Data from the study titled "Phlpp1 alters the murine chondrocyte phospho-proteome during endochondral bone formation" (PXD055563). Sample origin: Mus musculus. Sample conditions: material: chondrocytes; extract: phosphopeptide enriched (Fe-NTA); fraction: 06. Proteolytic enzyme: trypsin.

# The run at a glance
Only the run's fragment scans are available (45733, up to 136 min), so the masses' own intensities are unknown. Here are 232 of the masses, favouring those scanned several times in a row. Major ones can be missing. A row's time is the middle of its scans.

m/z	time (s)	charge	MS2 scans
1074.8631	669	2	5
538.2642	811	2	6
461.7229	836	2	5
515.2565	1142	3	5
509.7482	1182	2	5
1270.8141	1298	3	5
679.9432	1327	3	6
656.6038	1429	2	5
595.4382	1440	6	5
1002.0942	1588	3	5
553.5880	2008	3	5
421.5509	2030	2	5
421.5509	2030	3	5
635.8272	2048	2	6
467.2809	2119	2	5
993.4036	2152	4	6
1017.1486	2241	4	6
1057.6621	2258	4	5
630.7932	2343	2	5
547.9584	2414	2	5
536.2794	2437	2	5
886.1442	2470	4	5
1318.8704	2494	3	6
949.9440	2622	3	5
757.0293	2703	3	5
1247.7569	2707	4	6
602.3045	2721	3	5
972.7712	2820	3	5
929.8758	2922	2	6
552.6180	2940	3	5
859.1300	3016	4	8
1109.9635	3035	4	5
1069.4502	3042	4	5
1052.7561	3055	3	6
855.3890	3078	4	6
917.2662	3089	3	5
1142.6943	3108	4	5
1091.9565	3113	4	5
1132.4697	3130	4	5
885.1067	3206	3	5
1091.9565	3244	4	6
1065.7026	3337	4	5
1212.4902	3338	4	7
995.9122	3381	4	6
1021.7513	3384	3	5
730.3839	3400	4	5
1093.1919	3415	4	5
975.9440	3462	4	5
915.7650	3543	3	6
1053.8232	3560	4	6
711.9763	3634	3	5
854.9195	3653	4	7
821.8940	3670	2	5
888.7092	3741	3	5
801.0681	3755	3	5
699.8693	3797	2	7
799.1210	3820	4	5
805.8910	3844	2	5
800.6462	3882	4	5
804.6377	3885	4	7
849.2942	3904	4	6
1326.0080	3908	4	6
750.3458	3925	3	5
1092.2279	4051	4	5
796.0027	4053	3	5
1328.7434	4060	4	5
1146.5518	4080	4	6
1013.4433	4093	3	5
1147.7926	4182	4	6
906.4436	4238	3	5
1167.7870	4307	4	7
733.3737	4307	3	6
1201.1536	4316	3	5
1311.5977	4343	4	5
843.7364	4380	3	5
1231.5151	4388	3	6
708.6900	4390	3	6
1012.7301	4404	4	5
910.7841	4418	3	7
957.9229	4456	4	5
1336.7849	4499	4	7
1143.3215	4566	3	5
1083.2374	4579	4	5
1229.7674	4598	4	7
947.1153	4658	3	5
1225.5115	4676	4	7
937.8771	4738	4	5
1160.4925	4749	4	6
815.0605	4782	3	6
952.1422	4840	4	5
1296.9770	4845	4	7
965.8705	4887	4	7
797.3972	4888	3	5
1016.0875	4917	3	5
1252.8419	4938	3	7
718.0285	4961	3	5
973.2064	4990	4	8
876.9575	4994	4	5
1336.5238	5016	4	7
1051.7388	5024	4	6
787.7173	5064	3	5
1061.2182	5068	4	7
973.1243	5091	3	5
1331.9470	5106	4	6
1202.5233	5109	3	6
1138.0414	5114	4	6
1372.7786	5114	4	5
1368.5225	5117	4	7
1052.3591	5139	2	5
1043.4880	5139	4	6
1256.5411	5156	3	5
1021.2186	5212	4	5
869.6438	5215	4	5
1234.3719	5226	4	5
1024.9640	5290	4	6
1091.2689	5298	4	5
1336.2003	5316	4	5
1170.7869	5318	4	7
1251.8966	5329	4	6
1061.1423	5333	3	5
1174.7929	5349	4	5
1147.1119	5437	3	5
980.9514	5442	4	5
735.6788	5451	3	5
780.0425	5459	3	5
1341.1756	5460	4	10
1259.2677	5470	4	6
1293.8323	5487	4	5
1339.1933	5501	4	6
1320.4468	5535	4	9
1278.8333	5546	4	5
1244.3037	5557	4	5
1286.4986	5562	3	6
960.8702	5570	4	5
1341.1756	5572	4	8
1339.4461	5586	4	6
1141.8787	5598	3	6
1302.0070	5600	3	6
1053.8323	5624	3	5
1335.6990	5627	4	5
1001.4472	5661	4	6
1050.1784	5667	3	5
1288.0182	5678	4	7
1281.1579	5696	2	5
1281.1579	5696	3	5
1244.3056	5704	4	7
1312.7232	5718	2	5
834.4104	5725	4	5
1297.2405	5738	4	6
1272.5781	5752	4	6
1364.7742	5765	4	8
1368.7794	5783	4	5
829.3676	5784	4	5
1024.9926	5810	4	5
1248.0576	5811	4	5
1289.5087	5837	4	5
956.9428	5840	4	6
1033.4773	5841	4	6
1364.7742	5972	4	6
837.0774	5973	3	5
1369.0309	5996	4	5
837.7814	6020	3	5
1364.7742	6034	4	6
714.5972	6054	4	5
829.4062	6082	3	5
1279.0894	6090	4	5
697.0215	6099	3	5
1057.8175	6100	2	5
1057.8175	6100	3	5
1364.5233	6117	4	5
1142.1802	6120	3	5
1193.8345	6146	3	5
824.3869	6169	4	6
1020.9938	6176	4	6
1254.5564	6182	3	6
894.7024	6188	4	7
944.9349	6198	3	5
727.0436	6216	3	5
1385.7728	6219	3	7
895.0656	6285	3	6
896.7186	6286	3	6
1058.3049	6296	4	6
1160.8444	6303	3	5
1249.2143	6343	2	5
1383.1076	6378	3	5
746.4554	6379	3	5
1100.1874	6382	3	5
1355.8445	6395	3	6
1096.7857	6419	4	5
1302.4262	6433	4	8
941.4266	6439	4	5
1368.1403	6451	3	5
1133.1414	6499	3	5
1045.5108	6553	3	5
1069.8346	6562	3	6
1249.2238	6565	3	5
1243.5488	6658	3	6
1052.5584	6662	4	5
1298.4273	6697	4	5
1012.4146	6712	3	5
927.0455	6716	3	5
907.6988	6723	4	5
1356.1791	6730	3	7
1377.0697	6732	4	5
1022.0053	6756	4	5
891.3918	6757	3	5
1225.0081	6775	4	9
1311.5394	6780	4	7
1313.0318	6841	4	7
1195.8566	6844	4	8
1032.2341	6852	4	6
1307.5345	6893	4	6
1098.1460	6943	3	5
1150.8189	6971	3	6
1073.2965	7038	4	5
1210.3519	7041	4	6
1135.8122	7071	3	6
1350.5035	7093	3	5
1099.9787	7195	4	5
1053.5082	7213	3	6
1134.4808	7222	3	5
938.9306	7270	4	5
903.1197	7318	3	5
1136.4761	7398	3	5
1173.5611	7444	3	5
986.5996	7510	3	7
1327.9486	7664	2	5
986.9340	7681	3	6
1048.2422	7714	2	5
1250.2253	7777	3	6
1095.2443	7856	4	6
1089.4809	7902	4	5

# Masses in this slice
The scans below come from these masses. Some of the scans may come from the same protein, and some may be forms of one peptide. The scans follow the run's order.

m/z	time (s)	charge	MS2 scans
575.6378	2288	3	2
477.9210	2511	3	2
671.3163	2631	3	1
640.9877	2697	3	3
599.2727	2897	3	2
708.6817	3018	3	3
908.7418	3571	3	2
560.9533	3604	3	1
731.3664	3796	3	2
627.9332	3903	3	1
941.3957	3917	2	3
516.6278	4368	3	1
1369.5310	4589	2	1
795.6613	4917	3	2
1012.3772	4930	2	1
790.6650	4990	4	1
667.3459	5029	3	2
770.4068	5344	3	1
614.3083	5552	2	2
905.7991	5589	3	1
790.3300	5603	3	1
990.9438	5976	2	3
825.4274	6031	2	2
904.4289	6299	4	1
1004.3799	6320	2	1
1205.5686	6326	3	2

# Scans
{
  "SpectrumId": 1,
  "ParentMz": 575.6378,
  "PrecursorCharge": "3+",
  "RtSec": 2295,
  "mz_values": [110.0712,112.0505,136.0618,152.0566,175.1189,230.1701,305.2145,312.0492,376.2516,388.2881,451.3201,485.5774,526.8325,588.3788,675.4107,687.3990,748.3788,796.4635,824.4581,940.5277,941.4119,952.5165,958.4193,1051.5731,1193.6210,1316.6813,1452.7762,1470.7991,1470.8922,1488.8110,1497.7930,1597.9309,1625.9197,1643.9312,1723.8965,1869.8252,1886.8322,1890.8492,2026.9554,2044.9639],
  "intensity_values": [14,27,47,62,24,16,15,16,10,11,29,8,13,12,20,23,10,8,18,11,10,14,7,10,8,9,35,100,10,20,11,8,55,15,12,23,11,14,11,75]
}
Top candidate: [TMTpro]-AS[Phospho]LEHQSHK[TMTpro] (firm)
Marked peaks: 110.0712 (imm. H); 305.2145 (whole tag); 376.2516 (b1); 451.3201 (y1); 588.3788 (y2); 675.4107 (y3); 687.3990 (b4-H3PO4); 824.4581 (b5-H3PO4); 940.5277 (y5); 952.5165 (b6-H3PO4)

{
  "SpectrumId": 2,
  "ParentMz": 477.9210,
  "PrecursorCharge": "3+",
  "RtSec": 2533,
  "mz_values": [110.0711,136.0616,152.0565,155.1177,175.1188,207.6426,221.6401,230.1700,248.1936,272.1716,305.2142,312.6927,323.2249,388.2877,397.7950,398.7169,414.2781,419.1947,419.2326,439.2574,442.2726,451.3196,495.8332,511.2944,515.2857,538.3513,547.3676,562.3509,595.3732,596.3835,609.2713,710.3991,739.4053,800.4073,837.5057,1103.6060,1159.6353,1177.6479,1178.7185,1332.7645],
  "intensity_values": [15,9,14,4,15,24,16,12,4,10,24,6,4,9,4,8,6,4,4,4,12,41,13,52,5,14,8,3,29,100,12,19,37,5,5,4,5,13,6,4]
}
Top candidate: [TMTpro]-HS[Phospho]LDGSK[TMTpro] (firm)
Marked peaks: 110.0711 (imm. H); 221.6401 (b1 2+); 305.2142 (whole tag); 312.6927 (b3-H3PO4 2+); 398.7169 (b5-H3PO4 2+); 414.2781 (a1); 419.1947 (b4 2+); 442.2726 (b1); 451.3196 (y1); 511.2944 (b2-H3PO4); 538.3513 (y2); 595.3732 (y3); 609.2713 (b2); 710.3991 (y4); 739.4053 (b4-H3PO4)

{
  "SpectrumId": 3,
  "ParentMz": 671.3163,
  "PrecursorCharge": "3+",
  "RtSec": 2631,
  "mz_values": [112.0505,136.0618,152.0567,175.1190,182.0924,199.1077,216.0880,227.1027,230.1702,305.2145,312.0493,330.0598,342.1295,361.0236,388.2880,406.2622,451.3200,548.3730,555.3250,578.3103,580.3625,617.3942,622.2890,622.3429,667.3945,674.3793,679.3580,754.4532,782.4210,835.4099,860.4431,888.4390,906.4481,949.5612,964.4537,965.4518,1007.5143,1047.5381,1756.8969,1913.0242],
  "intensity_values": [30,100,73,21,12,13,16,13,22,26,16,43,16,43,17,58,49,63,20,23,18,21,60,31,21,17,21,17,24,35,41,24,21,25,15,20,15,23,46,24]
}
Top candidate: [TMTpro]-ASDTS[Phospho]SAPEDSEK[TMTpro] (tentative); else [TMTpro]-ASDTSS[Phospho]APEDSEK[TMTpro] (speculative)
Localization is not certain.
Marked peaks, assuming the first: 305.2145 (whole tag); 451.3200 (y1); 578.3103 (b3); 580.3625 (y2); 667.3945 (y3); 679.3580 (b4); 782.4210 (y4); 835.4099 (b6-H3PO4); 906.4481 (b7-H3PO4)

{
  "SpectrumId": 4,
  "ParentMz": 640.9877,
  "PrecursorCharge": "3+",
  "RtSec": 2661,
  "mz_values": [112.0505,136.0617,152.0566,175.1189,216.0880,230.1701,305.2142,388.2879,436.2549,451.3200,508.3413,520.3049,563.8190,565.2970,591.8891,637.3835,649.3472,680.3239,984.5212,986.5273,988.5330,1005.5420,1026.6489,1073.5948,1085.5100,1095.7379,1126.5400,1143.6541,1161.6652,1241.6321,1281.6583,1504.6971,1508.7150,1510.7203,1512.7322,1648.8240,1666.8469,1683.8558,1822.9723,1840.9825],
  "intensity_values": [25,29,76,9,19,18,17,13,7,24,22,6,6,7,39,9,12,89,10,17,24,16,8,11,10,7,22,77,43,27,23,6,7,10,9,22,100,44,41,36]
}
Top candidate: [TMTpro]-MEDPQRS[Phospho]QNK[TMTpro] (good)
Marked peaks: 305.2142 (whole tag); 436.2549 (b1); 451.3200 (y1); 565.2970 (b2); 680.3239 (b3); 1143.6541 (y7-H3PO4); 1241.6321 (y7)

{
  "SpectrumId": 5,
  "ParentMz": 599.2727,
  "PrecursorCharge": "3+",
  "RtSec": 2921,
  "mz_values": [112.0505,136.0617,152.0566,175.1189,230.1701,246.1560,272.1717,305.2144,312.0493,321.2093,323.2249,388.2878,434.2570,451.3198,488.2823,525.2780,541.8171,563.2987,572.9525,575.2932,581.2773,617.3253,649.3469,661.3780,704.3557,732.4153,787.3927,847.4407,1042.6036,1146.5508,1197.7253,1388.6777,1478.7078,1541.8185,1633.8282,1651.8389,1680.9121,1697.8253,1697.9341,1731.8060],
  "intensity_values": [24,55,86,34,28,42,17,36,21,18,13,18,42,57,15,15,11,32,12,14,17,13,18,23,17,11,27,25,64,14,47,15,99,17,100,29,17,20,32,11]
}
Top candidate: [TMTpro]-RMS[Phospho]ADM[Oxidation]SEIEAR (good)
Marked peaks: 175.1189 (y1); 246.1560 (y2); 305.2144 (whole tag); 488.2823 (y4); 617.3253 (y5); 661.3780 (b3-H3PO4); 704.3557 (y6); 732.4153 (b4-H3PO4); 787.3927 (y7-CH4SO); 847.4407 (b5-H3PO4)

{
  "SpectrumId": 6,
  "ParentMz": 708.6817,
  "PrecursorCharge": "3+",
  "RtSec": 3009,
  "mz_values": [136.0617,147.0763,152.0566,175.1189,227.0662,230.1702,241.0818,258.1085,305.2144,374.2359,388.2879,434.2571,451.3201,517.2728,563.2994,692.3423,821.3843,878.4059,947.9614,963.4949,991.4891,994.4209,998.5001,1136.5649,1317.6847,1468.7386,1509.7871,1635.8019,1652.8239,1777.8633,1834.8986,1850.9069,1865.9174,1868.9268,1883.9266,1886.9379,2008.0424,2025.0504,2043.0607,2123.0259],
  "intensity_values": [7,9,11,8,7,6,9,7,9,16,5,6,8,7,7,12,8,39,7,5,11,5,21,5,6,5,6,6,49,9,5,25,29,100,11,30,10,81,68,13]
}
Top candidate: [TMTpro]-S[Phospho]PSWQRPNQAAPSTGR (good)
Marked peaks: 175.1189 (y1); 305.2144 (whole tag); 517.2728 (y5); 998.5001 (y10); 1468.7386 (y13); 1509.7871 (b11-H3PO4); 1635.8019 (y15-NH3); 1652.8239 (y15)

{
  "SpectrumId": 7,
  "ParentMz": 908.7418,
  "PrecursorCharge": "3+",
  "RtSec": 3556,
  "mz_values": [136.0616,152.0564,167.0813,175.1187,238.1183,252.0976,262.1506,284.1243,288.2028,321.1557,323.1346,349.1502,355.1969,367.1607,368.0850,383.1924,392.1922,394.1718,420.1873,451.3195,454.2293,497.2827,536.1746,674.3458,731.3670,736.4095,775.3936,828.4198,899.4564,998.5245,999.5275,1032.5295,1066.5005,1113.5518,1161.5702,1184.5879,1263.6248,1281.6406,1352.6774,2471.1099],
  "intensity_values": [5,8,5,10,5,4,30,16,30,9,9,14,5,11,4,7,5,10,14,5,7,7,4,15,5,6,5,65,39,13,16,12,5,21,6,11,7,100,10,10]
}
Top candidate: [TMTpro]-RNSEGSEAS[Phospho]C[Carbamidomethyl]TEGSLTPSLDSR (speculative); else [TMTpro]-RNSEGS[Phospho]EASC[Carbamidomethyl]TEGSLTPSLDSR (speculative); else [TMTpro]-RNSEGSEASC[Carbamidomethyl]T[Phospho]EGSLTPSLDSR (speculative); else [TMTpro]-RNS[Phospho]EGSEASC[Carbamidomethyl]TEGSLTPSLDSR (speculative)
Localization is not certain.
Marked peaks, assuming the first: 175.1187 (y1); 262.1506 (y2); 674.3458 (y6); 775.3936 (y7); 1032.5295 (y10); 1161.5702 (y11)

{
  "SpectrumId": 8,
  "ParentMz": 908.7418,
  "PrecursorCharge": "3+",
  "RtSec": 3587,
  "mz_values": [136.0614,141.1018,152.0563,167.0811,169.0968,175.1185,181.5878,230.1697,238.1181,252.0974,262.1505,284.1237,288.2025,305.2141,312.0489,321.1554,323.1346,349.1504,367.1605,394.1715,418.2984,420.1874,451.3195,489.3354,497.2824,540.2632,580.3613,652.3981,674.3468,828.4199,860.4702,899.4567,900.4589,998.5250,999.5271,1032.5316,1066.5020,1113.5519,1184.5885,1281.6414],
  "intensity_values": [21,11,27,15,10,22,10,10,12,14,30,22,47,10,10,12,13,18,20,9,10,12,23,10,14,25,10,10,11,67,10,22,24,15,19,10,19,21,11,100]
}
Top candidate: [TMTpro]-RNSEGSEAS[Phospho]C[Carbamidomethyl]TEGSLTPSLDSR (speculative); else [TMTpro]-RNSEGS[Phospho]EASC[Carbamidomethyl]TEGSLTPSLDSR (speculative); else [TMTpro]-RNSEGSEASC[Carbamidomethyl]T[Phospho]EGSLTPSLDSR (speculative); else [TMTpro]-RNS[Phospho]EGSEASC[Carbamidomethyl]TEGSLTPSLDSR (speculative)
Localization is not certain.
Marked peaks, assuming the first: 175.1185 (y1); 262.1505 (y2); 305.2141 (whole tag); 674.3468 (y6); 1032.5316 (y10)

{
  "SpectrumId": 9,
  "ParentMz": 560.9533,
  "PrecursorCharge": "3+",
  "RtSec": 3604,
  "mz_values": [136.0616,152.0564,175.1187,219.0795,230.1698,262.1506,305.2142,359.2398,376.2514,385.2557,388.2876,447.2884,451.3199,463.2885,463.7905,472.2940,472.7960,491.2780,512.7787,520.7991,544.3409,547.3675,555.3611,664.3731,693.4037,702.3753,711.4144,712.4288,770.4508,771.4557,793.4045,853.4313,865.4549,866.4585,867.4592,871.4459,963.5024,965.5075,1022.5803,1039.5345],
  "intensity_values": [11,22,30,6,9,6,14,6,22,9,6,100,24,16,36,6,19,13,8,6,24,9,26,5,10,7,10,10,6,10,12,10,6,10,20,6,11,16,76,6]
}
Top candidate: [TMTpro]-AAPPAC[Carbamidomethyl]SS[Phospho]PVLAR (good); else [TMTpro]-AAPPAC[Carbamidomethyl]S[Phospho]SPVLAR (speculative)
Localization is not certain.
Marked peaks, assuming the first: 175.1187 (y1); 305.2142 (whole tag); 359.2398 (y3); 376.2514 (b1); 447.2884 (b2); 544.3409 (b3); 555.3611 (y5); 711.4144 (y7-H3PO4); 712.4288 (b5); 871.4459 (y8-H3PO4); 1039.5345 (y10-H3PO4)

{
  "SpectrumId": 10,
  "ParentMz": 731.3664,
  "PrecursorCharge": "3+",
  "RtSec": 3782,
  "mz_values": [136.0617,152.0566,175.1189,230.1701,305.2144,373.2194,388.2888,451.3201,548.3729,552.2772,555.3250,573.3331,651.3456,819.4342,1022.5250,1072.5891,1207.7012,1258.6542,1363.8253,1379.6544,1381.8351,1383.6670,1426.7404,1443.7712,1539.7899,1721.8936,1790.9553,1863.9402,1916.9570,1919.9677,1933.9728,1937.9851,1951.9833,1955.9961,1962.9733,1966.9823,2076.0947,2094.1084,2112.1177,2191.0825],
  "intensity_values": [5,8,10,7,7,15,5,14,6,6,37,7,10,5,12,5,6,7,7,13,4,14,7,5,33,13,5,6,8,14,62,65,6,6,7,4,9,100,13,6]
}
Top candidate: [TMTpro]-SC[Carbamidomethyl]VPAPRPSAPDLS[Phospho]PTR (firm)
Marked peaks: 175.1189 (y1); 305.2144 (whole tag); 373.2194 (y3); 552.2772 (b2); 555.3250 (y5-H3PO4); 651.3456 (b3); 819.4342 (b5); 1022.5250 (y10-H3PO4); 1072.5891 (b7); 1443.7712 (y14-H3PO4); 1539.7899 (b12); 1721.8936 (b14-H3PO4)

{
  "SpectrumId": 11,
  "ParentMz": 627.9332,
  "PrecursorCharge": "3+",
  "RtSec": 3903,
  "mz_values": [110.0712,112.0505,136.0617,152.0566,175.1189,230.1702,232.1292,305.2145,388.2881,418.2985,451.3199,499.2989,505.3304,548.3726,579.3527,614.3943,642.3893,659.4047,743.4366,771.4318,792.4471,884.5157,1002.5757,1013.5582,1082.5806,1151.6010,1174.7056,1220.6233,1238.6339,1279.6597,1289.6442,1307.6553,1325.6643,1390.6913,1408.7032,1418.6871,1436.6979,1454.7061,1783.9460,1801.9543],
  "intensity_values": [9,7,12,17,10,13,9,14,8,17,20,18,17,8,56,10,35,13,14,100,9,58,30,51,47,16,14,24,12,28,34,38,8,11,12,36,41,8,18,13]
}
Top candidate: [TMTpro]-ISHELESSS[Phospho]S[Phospho]EVN (speculative); else [TMTpro]-ISHELESS[Phospho]S[Phospho]SEVN (speculative); else [TMTpro]-ISHELESS[Phospho]SS[Phospho]EVN (speculative); else [TMTpro]-ISHELES[Phospho]SSS[Phospho]EVN (speculative)
Localization is not certain.
Marked peaks, assuming the first: 110.0712 (imm. H); 232.1292 (y2); 305.2145 (whole tag); 418.2985 (b1); 505.3304 (b2); 614.3943 (a3); 642.3893 (b3); 743.4366 (a4); 771.4318 (b4); 884.5157 (b5); 1013.5582 (b6); 1082.5806 (b7-H2O)

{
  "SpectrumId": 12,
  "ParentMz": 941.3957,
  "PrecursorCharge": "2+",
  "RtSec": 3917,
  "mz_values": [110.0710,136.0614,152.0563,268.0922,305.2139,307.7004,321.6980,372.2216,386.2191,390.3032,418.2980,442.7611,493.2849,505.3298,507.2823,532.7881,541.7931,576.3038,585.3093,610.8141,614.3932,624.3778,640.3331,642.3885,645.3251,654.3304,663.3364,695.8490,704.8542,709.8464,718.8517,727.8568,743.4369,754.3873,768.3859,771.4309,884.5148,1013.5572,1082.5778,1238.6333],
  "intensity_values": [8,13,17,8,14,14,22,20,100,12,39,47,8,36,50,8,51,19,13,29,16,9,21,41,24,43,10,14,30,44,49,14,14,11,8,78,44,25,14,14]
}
Top candidate: [TMTpro]-ISHELES[Phospho]SSS[Phospho]EVN (tentative); else [TMTpro]-ISHELES[Phospho]SS[Phospho]SEVN (speculative)
Localization is not certain.
Marked peaks, assuming the first: 110.0710 (imm. H); 305.2139 (whole tag); 390.3032 (a1); 418.2980 (b1); 505.3298 (b2); 507.2823 (b6 2+); 541.7931 (b7-H3PO4 2+); 585.3093 (b8-H3PO4 2+); 614.3932 (a3); 624.3778 (b3-H2O); 642.3885 (b3); 743.4369 (a4); 771.4309 (b4); 884.5148 (b5); 1013.5572 (b6); 1082.5778 (b7-H3PO4)

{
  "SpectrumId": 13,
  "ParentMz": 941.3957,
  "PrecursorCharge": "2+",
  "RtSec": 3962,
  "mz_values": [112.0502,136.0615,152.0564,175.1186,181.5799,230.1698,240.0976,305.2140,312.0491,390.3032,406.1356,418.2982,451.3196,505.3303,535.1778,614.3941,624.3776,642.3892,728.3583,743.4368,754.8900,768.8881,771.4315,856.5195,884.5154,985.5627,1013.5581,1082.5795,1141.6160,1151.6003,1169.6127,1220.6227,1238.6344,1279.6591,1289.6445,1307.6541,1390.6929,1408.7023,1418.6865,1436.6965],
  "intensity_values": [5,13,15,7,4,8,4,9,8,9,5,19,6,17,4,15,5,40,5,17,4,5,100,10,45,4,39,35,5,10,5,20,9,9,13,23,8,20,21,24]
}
Top candidate: [TMTpro]-ISHELES[Phospho]SSS[Phospho]EVN (speculative); else [TMTpro]-ISHELESSS[Phospho]S[Phospho]EVN (speculative); else [TMTpro]-ISHELESS[Phospho]SS[Phospho]EVN (speculative); else [TMTpro]-ISHELES[Phospho]SS[Phospho]SEVN (speculative)
Localization is not certain.
Marked peaks, assuming the first: 305.2140 (whole tag); 390.3032 (a1); 418.2982 (b1); 505.3303 (b2); 614.3941 (a3); 624.3776 (b3-H2O); 642.3892 (b3); 743.4368 (a4); 771.4315 (b4); 856.5195 (a5); 884.5154 (b5); 985.5627 (a6); 1013.5581 (b6); 1082.5795 (b7-H3PO4); 1169.6127 (b8-H3PO4)

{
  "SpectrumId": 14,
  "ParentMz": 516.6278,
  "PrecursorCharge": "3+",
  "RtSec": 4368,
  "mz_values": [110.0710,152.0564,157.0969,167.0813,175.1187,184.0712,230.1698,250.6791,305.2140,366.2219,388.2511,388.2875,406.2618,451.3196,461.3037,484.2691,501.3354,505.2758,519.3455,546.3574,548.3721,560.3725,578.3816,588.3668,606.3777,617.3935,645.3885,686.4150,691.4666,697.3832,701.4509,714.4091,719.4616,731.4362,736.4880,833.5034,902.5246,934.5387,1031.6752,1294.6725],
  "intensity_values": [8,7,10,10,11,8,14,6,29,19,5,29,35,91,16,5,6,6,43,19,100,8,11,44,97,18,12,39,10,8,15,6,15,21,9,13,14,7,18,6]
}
Top candidate: [TMTpro]-TISINS[Phospho]PK[TMTpro] (firm)
Marked peaks: 305.2140 (whole tag); 366.2219 (y4-H3PO4 2+); 406.2618 (b1); 451.3196 (y1); 501.3354 (b2-H2O); 519.3455 (b2); 548.3721 (y2); 578.3816 (a3); 588.3668 (b3-H2O); 606.3777 (b3); 617.3935 (y3-H3PO4); 691.4666 (a4); 701.4509 (b4-H2O); 719.4616 (b4); 731.4362 (y4-H3PO4); 833.5034 (b5); 902.5246 (b6-H3PO4)

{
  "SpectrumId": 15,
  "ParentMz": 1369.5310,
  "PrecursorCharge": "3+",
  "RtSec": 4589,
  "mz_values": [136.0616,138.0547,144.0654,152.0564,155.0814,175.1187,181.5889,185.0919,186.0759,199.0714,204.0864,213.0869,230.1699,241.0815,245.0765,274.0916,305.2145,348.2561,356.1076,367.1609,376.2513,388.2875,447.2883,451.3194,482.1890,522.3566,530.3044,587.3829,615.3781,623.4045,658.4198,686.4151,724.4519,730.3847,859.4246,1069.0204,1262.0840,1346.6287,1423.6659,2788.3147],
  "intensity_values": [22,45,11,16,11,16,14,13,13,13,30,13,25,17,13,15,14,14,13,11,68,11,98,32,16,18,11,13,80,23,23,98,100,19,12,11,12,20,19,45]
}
Top candidate: no peptide assigned

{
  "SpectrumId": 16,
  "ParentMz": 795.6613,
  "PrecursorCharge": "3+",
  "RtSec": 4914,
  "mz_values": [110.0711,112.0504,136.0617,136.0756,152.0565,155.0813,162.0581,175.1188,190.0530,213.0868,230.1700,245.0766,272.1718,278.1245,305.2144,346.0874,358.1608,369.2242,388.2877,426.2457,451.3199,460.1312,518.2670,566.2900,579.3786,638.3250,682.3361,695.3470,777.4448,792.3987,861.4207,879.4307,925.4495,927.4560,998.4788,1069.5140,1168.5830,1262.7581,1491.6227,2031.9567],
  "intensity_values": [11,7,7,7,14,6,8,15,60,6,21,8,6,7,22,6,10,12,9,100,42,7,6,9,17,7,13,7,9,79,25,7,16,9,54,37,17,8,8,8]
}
Top candidate: [Acetyl]-M[Oxidation]DDDNLDELVAHS[Phospho]PGPDGPPR (firm)
Marked peaks: 110.0711 (imm. H); 155.0813 (internal-PG); 162.0581 (a1); 175.1188 (y1); 190.0530 (b1); 213.0868 (internal-PD); 245.0766 (internal-DE); 272.1718 (y2); 346.0874 (internal-DDD); 358.1608 (internal-LDE); 369.2242 (y3); 426.2457 (y4); 460.1312 (internal-DDDN); 638.3250 (y6); 695.3470 (y7); 792.3987 (y8); 861.4207 (y9-H3PO4); 998.4788 (y10-H3PO4); 1069.5140 (y11-H3PO4); 1168.5830 (y12-H3PO4)

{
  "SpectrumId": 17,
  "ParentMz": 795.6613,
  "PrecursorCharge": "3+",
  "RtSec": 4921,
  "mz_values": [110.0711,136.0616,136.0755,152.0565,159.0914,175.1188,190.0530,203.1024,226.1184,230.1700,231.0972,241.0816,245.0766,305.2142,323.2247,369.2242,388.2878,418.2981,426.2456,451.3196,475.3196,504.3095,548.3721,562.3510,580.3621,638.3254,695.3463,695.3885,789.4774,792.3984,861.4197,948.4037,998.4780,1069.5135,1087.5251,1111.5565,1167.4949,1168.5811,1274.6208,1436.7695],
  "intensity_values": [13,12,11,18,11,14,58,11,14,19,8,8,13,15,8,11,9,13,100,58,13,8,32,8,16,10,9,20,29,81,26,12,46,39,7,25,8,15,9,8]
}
Same precursor as scan 16 and at about the same time. Shared peaks include that scan's b1, y1, y3, y4, y6, y7 and y8.
Top candidate: [Acetyl]-M[Oxidation]DDDNLDELVAHS[Phospho]PGPDGPPR (firm)
Marked peaks: 110.0711 (imm. H); 175.1188 (y1); 190.0530 (b1); 241.0816 (b2-CH4SO); 245.0766 (internal-DE); 369.2242 (y3); 426.2456 (y4); 638.3254 (y6); 695.3463 (y7); 792.3984 (y8); 861.4197 (y9-H3PO4); 998.4780 (y10-H3PO4); 1069.5135 (y11-H3PO4); 1167.4949 (y11); 1168.5811 (y12-H3PO4)

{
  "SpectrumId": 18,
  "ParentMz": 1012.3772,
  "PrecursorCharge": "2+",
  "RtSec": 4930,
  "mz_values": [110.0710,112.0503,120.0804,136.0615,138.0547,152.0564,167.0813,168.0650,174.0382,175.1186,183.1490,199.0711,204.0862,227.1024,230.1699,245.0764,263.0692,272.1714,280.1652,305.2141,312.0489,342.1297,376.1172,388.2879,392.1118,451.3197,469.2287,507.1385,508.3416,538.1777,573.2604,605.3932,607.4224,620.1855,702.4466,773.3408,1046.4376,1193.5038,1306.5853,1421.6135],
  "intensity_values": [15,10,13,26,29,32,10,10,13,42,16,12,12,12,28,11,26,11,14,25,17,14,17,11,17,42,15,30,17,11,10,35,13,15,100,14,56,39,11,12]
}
Top candidate: [Acetyl]-ADM[Oxidation]EDLFGSEAES[Phospho]EAER (firm)
Marked peaks: 120.0804 (imm. F); 175.1186 (y1); 376.1172 (b3); 392.1118 (internal-DM[Oxidation]E); 507.1385 (internal-DM[Oxidation]ED); 573.2604 (y5-H3PO4); 620.1855 (b5); 773.3408 (y7-H3PO4); 1046.4376 (y10-H3PO4); 1193.5038 (y11-H3PO4); 1306.5853 (y12-H3PO4); 1421.6135 (y13-H3PO4)

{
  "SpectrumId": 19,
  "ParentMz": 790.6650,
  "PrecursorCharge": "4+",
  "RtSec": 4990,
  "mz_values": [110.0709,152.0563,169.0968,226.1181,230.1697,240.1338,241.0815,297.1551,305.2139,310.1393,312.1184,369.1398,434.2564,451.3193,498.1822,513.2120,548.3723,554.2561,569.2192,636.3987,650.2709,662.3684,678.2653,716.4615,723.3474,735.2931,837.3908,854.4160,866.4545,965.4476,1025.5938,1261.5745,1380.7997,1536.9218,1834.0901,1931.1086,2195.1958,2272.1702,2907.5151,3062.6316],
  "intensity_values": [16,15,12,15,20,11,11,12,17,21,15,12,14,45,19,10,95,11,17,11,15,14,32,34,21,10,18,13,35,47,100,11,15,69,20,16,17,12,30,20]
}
Top candidate: [TMTpro]-ESSDNQPPS[Phospho]PSLPEELK[TMTpro]GQK[TMTpro] (good)
Marked peaks: 305.2139 (whole tag); 434.2564 (b1); 451.3193 (y1); 636.3987 (y3); 723.3474 (b4); 837.3908 (b5); 965.4476 (b6); 1536.9218 (y8); 1834.0901 (y11); 2195.1958 (y14)

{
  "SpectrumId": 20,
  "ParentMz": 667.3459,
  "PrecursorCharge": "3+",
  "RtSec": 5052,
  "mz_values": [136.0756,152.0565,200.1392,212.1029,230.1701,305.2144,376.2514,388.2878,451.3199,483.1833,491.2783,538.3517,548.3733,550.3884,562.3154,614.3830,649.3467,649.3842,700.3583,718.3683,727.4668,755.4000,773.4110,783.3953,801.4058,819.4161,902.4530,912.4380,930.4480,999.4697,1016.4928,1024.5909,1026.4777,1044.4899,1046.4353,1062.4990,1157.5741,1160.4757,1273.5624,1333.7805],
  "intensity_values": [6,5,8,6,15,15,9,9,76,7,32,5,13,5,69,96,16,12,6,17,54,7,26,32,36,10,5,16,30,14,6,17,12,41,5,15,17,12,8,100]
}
Top candidate: [TMTpro]-ADASS[Phospho]TENILYK[TMTpro] (good); else [TMTpro]-ADASST[Phospho]ENILYK[TMTpro] (speculative)
Localization is not certain.
Marked peaks, assuming the first: 136.0756 (imm. Y); 305.2144 (whole tag); 376.2514 (b1); 451.3199 (y1); 491.2783 (b2); 562.3154 (b3); 614.3830 (y2); 649.3467 (b4); 718.3683 (b5-H3PO4); 727.4668 (y3); 819.4161 (b6-H3PO4); 1046.4353 (b7); 1062.4990 (b8-H3PO4); 1160.4757 (b8); 1273.5624 (b9)

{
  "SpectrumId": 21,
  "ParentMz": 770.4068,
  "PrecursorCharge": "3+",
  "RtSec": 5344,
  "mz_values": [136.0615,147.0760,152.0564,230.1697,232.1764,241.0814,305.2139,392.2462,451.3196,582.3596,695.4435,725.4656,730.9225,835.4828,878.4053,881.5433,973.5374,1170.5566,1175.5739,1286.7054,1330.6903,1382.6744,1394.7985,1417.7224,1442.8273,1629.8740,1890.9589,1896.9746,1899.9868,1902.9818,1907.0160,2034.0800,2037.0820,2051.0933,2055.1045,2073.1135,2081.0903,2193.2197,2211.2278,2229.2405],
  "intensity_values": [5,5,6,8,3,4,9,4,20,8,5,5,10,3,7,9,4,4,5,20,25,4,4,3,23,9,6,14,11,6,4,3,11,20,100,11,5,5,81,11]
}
Top candidate: [TMTpro]-SVS[Phospho]QERLEDSVLMK[TMTpro] (good)
Marked peaks: 305.2139 (whole tag); 392.2462 (b1); 451.3196 (y1); 582.3596 (y2); 695.4435 (y3); 881.5433 (y5); 973.5374 (b6-H3PO4); 1330.6903 (b9-H3PO4); 1394.7985 (y9); 1417.7224 (b10-H3PO4); 1629.8740 (b12-H3PO4)

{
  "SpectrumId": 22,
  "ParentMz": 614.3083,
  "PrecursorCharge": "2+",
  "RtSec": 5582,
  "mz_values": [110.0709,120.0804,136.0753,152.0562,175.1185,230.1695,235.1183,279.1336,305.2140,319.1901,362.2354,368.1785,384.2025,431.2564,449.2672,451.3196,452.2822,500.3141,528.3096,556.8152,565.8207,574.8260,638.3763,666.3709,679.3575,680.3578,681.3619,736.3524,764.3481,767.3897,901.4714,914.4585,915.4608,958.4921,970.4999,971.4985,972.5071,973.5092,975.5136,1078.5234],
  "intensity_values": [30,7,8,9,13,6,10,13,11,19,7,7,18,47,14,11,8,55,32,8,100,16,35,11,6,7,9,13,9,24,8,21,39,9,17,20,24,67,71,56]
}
Top candidate: [TMTpro]-FVSFTS[Phospho]R (tentative); else [TMTpro]-FVS[Phospho]FTSR (speculative); else [TMTpro]-FVSFT[Phospho]SR (speculative)
Localization is not certain.
Marked peaks, assuming the first: 120.0804 (imm. F); 175.1185 (y1); 305.2140 (whole tag); 452.2822 (b1); 638.3763 (b3)

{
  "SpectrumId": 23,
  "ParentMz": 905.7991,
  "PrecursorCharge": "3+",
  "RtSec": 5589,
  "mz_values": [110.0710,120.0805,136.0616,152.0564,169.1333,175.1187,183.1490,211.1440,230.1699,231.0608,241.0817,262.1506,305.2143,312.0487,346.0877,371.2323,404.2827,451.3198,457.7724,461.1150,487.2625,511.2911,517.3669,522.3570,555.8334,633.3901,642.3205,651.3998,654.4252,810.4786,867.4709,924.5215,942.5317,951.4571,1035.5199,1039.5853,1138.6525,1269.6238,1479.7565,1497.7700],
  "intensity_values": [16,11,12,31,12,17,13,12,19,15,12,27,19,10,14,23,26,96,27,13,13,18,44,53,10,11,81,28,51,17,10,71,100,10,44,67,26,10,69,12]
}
Top candidate: [TMTpro]-VLHSSNPVPLYAPNLS[Phospho]PPADSR (firm)
Marked peaks: 110.0710 (imm. H); 175.1187 (y1); 183.1490 (internal-PL-CO); 211.1440 (internal-PL); 262.1506 (y2); 305.2143 (whole tag); 371.2323 (b4 2+); 404.2827 (b1); 511.2911 (b7-H2O 2+); 517.3669 (b2); 642.3205 (y6); 654.4252 (b3); 810.4786 (b5-H2O); 924.5215 (b6-H2O); 942.5317 (b6); 1035.5199 (y10-H3PO4); 1039.5853 (b7); 1138.6525 (b8); 1269.6238 (y12-H3PO4); 1479.7565 (y14-H3PO4)

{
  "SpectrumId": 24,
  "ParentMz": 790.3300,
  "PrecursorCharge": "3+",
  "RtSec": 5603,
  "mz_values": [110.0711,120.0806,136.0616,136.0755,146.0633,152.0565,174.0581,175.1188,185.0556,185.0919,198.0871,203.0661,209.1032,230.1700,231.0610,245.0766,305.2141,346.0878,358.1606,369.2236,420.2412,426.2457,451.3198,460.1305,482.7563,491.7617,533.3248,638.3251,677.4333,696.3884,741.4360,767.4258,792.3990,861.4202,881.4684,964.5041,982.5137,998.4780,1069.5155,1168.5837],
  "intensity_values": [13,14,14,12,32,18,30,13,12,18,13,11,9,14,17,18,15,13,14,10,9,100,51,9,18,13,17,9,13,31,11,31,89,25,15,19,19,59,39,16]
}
Compared with scan 16, this peptide measures about 15.99 Da lighter. Recurring here: that scan's y1, y3, y4, y6 and y8. Shifted by that mass: scan 16's b1 to 174.0581.
Top candidate: [Acetyl]-MDDDNLDELVAHS[Phospho]PGPDGPPR (firm)
Marked peaks: 110.0711 (imm. H); 146.0633 (a1); 174.0581 (b1); 175.1188 (y1); 203.0661 (internal-DD-CO); 209.1032 (internal-AH); 231.0610 (internal-DD); 245.0766 (internal-DE); 346.0878 (internal-DDD); 358.1606 (internal-LDE); 369.2236 (y3); 426.2457 (y4); 460.1305 (internal-DDDN); 638.3251 (y6); 792.3990 (y8); 861.4202 (y9-H3PO4); 998.4780 (y10-H3PO4); 1069.5155 (y11-H3PO4); 1168.5837 (y12-H3PO4)

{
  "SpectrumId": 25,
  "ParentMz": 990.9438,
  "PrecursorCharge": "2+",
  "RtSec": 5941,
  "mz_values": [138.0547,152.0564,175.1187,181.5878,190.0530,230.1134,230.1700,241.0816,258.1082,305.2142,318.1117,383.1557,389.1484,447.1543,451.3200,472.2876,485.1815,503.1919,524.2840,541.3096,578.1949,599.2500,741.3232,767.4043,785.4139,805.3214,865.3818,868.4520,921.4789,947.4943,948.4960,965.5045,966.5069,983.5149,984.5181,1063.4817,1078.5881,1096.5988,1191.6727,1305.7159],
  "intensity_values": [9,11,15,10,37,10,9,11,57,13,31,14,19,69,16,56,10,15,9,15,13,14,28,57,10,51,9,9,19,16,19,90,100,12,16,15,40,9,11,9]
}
Top candidate: [Acetyl]-M[Oxidation]QEMNLLPTPES[Phospho]PVTR (firm)
Marked peaks: 175.1187 (y1); 190.0530 (b1); 230.1134 (internal-QE-CO); 258.1082 (internal-QE); 318.1117 (b2); 383.1557 (b3-CH4SO); 389.1484 (internal-QEM); 447.1543 (b3); 472.2876 (y4); 503.1919 (internal-QEMN); 541.3096 (y5-H3PO4); 578.1949 (b4); 741.3232 (b6-CH4SO); 767.4043 (y7-H3PO4); 805.3214 (b6); 865.3818 (y7); 868.4520 (y8-H3PO4); 965.5045 (y9-H3PO4); 966.5069 (y9-H3PO4 iso1); 1063.4817 (y9); 1078.5881 (y10-H3PO4); 1191.6727 (y11-H3PO4); 1305.7159 (y12-H3PO4)

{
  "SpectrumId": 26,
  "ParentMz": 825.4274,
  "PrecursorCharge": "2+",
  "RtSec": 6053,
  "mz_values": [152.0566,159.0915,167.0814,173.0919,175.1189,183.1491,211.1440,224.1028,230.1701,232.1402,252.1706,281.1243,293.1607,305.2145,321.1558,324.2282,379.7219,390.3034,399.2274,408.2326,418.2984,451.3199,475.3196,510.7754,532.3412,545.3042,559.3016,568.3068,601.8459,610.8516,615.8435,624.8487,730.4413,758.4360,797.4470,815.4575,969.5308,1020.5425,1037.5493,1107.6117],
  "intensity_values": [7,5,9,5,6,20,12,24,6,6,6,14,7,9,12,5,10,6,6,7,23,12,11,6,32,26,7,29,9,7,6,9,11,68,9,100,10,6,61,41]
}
Top candidate: [TMTpro]-LGGPEGPGS[Phospho]PLLAT (good)
Marked peaks: 173.0919 (y2-H2O); 183.1491 (internal-PL-CO); 211.1440 (internal-PL); 305.2145 (whole tag); 324.2282 (internal-PLL); 390.3034 (a1); 418.2984 (b1); 475.3196 (b2); 532.3412 (b3); 730.4413 (a5); 758.4360 (b5); 797.4470 (b6-H2O); 815.4575 (b6); 969.5308 (b8); 1020.5425 (y11-H3PO4)

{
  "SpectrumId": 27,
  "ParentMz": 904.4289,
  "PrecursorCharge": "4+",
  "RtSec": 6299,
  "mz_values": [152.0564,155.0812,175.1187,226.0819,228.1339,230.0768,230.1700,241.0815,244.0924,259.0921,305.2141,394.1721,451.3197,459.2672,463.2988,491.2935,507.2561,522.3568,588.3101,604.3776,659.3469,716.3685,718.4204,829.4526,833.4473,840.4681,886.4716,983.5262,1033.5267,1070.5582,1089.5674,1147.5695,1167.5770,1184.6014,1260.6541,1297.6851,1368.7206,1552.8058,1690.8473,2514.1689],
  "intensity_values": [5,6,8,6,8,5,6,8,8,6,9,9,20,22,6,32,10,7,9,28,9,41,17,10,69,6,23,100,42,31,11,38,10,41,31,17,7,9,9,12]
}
Top candidate: [TMTpro]-WLNDAENLSSDSTASS[Phospho]PSALNSPGLGAEGLNR (tentative); else [TMTpro]-WLNDAENLSSDS[Phospho]TASSPSALNSPGLGAEGLNR (speculative); else [TMTpro]-WLNDAENLSS[Phospho]DSTASSPSALNSPGLGAEGLNR (speculative); else [TMTpro]-WLNDAENLSSDSTAS[Phospho]SPSALNSPGLGAEGLNR (speculative)
Localization is not certain.
Marked peaks, assuming the first: 155.0812 (internal-PG); 175.1187 (y1); 226.0819 (internal-EN-H2O); 228.1339 (internal-LN); 230.0768 (internal-ND); 244.0924 (internal-EN); 305.2141 (whole tag); 459.2672 (y4); 463.2988 (a1); 491.2935 (b1); 588.3101 (y5); 604.3776 (b2); 659.3469 (y6); 716.3685 (y7); 718.4204 (b3); 829.4526 (y8); 833.4473 (b4); 886.4716 (y9); 983.5262 (y10); 1033.5267 (b6); 1070.5582 (y11); 1147.5695 (b7); 1167.5770 (y12-NH3); 1184.6014 (y12); 1260.6541 (b8); 1297.6851 (y13); 1368.7206 (y14); 1552.8058 (y16)

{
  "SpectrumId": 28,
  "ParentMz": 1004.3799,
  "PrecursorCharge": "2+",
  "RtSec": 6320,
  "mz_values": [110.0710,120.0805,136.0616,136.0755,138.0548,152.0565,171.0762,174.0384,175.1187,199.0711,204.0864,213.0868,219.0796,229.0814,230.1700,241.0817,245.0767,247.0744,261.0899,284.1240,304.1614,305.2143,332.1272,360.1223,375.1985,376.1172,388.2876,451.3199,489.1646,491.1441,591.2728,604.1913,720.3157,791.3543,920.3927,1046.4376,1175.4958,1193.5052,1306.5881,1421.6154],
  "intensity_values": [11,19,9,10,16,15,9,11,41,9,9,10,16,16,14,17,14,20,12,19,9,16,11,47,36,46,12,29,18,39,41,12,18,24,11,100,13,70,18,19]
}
Against scan 18, the neutral mass is about 15.99 Da lighter. Shared peaks include scan 18's y1. Moved by the same mass: scan 18's b3 to 360.1223, b5 to 604.1913.
Top candidate: [Acetyl]-ADMEDLFGS[Phospho]EAESEAER (firm)
Marked peaks: 120.0805 (imm. F); 175.1187 (y1); 219.0796 (internal-DM-CO); 229.0814 (b2); 245.0767 (internal-ED); 247.0744 (internal-DM); 261.0899 (internal-ME); 304.1614 (y2); 332.1272 (a3); 360.1223 (b3); 375.1985 (y3); 376.1172 (internal-DME); 489.1646 (b4); 491.1441 (internal-DMED); 591.2728 (y5); 604.1913 (b5); 720.3157 (y6); 791.3543 (y7); 920.3927 (y8); 1046.4376 (y10-H3PO4); 1193.5052 (y11-H3PO4); 1306.5881 (y12-H3PO4); 1421.6154 (y13-H3PO4)

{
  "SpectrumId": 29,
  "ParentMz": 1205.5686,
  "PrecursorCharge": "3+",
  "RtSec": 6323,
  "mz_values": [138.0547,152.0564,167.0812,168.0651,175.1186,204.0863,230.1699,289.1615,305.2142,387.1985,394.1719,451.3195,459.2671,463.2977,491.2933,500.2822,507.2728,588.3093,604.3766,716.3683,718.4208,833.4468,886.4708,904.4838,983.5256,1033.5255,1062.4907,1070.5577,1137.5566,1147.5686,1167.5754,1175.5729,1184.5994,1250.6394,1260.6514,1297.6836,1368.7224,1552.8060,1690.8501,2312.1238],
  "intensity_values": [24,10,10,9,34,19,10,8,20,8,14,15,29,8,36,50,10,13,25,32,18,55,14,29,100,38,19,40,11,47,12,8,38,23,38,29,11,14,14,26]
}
Top candidate: [TMTpro]-WLNDAENLSSDSTASS[Phospho]PSALNSPGLGAEGLNR (tentative); else [TMTpro]-WLNDAENLSSDS[Phospho]TASSPSALNSPGLGAEGLNR (speculative); else [TMTpro]-WLNDAENLSSDSTAS[Phospho]SPSALNSPGLGAEGLNR (speculative); else [TMTpro]-WLNDAENLSS[Phospho]DSTASSPSALNSPGLGAEGLNR (speculative)
Localization is not certain.
Marked peaks, assuming the first: 175.1186 (y1); 289.1615 (y2); 305.2142 (whole tag); 459.2671 (y4); 463.2977 (a1); 491.2933 (b1); 588.3093 (y5); 604.3766 (b2); 716.3683 (y7); 718.4208 (b3); 833.4468 (b4); 886.4708 (y9); 904.4838 (b5); 983.5256 (y10); 1033.5255 (b6); 1070.5577 (y11); 1147.5686 (b7); 1167.5754 (y12-NH3); 1184.5994 (y12); 1260.6514 (b8); 1297.6836 (y13); 1368.7224 (y14); 1552.8060 (y16)

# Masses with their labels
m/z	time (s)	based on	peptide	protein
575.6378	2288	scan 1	[TMTpro]-AS[Phospho]LEHQSHK[TMTpro]	Spp1
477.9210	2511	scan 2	[TMTpro]-HS[Phospho]LDGSK[TMTpro]	Cracd
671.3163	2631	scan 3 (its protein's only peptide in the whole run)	[TMTpro]-ASDTS[Phospho]SAPEDSEK[TMTpro] (site uncertain)	Slc20a2 (rests on one peptide)
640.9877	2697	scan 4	[TMTpro]-MEDPQRS[Phospho]QNK[TMTpro]	Ngef
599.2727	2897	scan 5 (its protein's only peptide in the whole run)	[TMTpro]-RMS[Phospho]ADM[Oxidation]SEIEAR	Map3k7 (rests on one peptide)
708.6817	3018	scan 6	[TMTpro]-S[Phospho]PSWQRPNQAAPSTGR	Pdlim5
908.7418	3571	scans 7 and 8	[TMTpro]-RNSEGSEAS[Phospho]C[Carbamidomethyl]TEGSLTPSLDSR (site uncertain)	Arhgap21
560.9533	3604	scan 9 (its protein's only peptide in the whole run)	[TMTpro]-AAPPAC[Carbamidomethyl]SS[Phospho]PVLAR (site uncertain)	Znf518a (rests on one peptide)
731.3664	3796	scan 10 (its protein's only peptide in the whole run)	[TMTpro]-SC[Carbamidomethyl]VPAPRPSAPDLS[Phospho]PTR	Sorbs2 (or a close relative) (rests on one peptide)
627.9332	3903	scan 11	[TMTpro]-ISHELESSS[Phospho]S[Phospho]EVN (only a guess)	Spp1, if the peptide is right
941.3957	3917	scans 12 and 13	[TMTpro]-ISHELES[Phospho]SSS[Phospho]EVN (site uncertain)	Spp1
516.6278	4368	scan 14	[TMTpro]-TISINS[Phospho]PK[TMTpro]	Phrf1
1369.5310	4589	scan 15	unknown	-
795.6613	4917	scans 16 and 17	[Acetyl]-M[Oxidation]DDDNLDELVAHS[Phospho]PGPDGPPR	Phrf1
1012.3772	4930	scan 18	[Acetyl]-ADM[Oxidation]EDLFGSEAES[Phospho]EAER	Leo1
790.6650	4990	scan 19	[TMTpro]-ESSDNQPPS[Phospho]PSLPEELK[TMTpro]GQK[TMTpro]	Cracd
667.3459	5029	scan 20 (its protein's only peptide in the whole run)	[TMTpro]-ADASS[Phospho]TENILYK[TMTpro] (site uncertain)	Shroom2 (rests on one peptide)
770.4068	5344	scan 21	[TMTpro]-SVS[Phospho]QERLEDSVLMK[TMTpro]	Arhgap21
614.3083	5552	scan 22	[TMTpro]-FVSFTS[Phospho]R (site uncertain)	Ngef
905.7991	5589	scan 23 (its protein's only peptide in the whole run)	[TMTpro]-VLHSSNPVPLYAPNLS[Phospho]PPADSR	Znf592 (rests on one peptide)
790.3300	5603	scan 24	[Acetyl]-MDDDNLDELVAHS[Phospho]PGPDGPPR	Phrf1
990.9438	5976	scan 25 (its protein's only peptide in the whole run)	[Acetyl]-M[Oxidation]QEMNLLPTPES[Phospho]PVTR	Psmc3 (rests on one peptide)
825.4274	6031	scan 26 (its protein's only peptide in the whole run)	[TMTpro]-LGGPEGPGS[Phospho]PLLAT	Ino80b (rests on one peptide)
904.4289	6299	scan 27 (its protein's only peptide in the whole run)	[TMTpro]-WLNDAENLSSDSTASS[Phospho]PSALNSPGLGAEGLNR (only a guess)	Pou2f1, if the peptide is right (rests on one peptide)
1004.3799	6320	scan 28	[Acetyl]-ADMEDLFGS[Phospho]EAESEAER	Leo1
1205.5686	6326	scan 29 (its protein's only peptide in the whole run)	[TMTpro]-WLNDAENLSSDSTASS[Phospho]PSALNSPGLGAEGLNR (site uncertain)	Pou2f1 (rests on one peptide)

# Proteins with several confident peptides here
- Scans 1, 12 and 13: 2 peptides of Osteopontin (Spp1, P10923). These scans cover residues 249-257 and 282-294 of its 294 residues. Scan 11 may belong here too.
- Scans 2 and 19: 2 peptides of Capping protein-inhibiting regulator of actin dynamics (Cracd, Q5PR69). These scans cover residues 1068-1087 and 1129-1135 of its 1291 residues.
- Scans 4 and 22: 2 peptides of Ephexin-1 (Ngef, Q8CHT1). These scans cover residues 604-610 and 690-699 of its 710 residues.
- Scans 7 and 21: 2 peptides of Rho GTPase-activating protein 21 (Arhgap21, Q6DFV3). These scans cover residues 452-465 and 1654-1675 of its 1945 residues. Scan 8 may belong here too.
- Scans 14, 16, 17 and 24: 2 peptides of PHD and RING finger domain-containing protein 1 (Phrf1, A6H619). These scans cover residues 1-21 and 862-869 of its 1682 residues.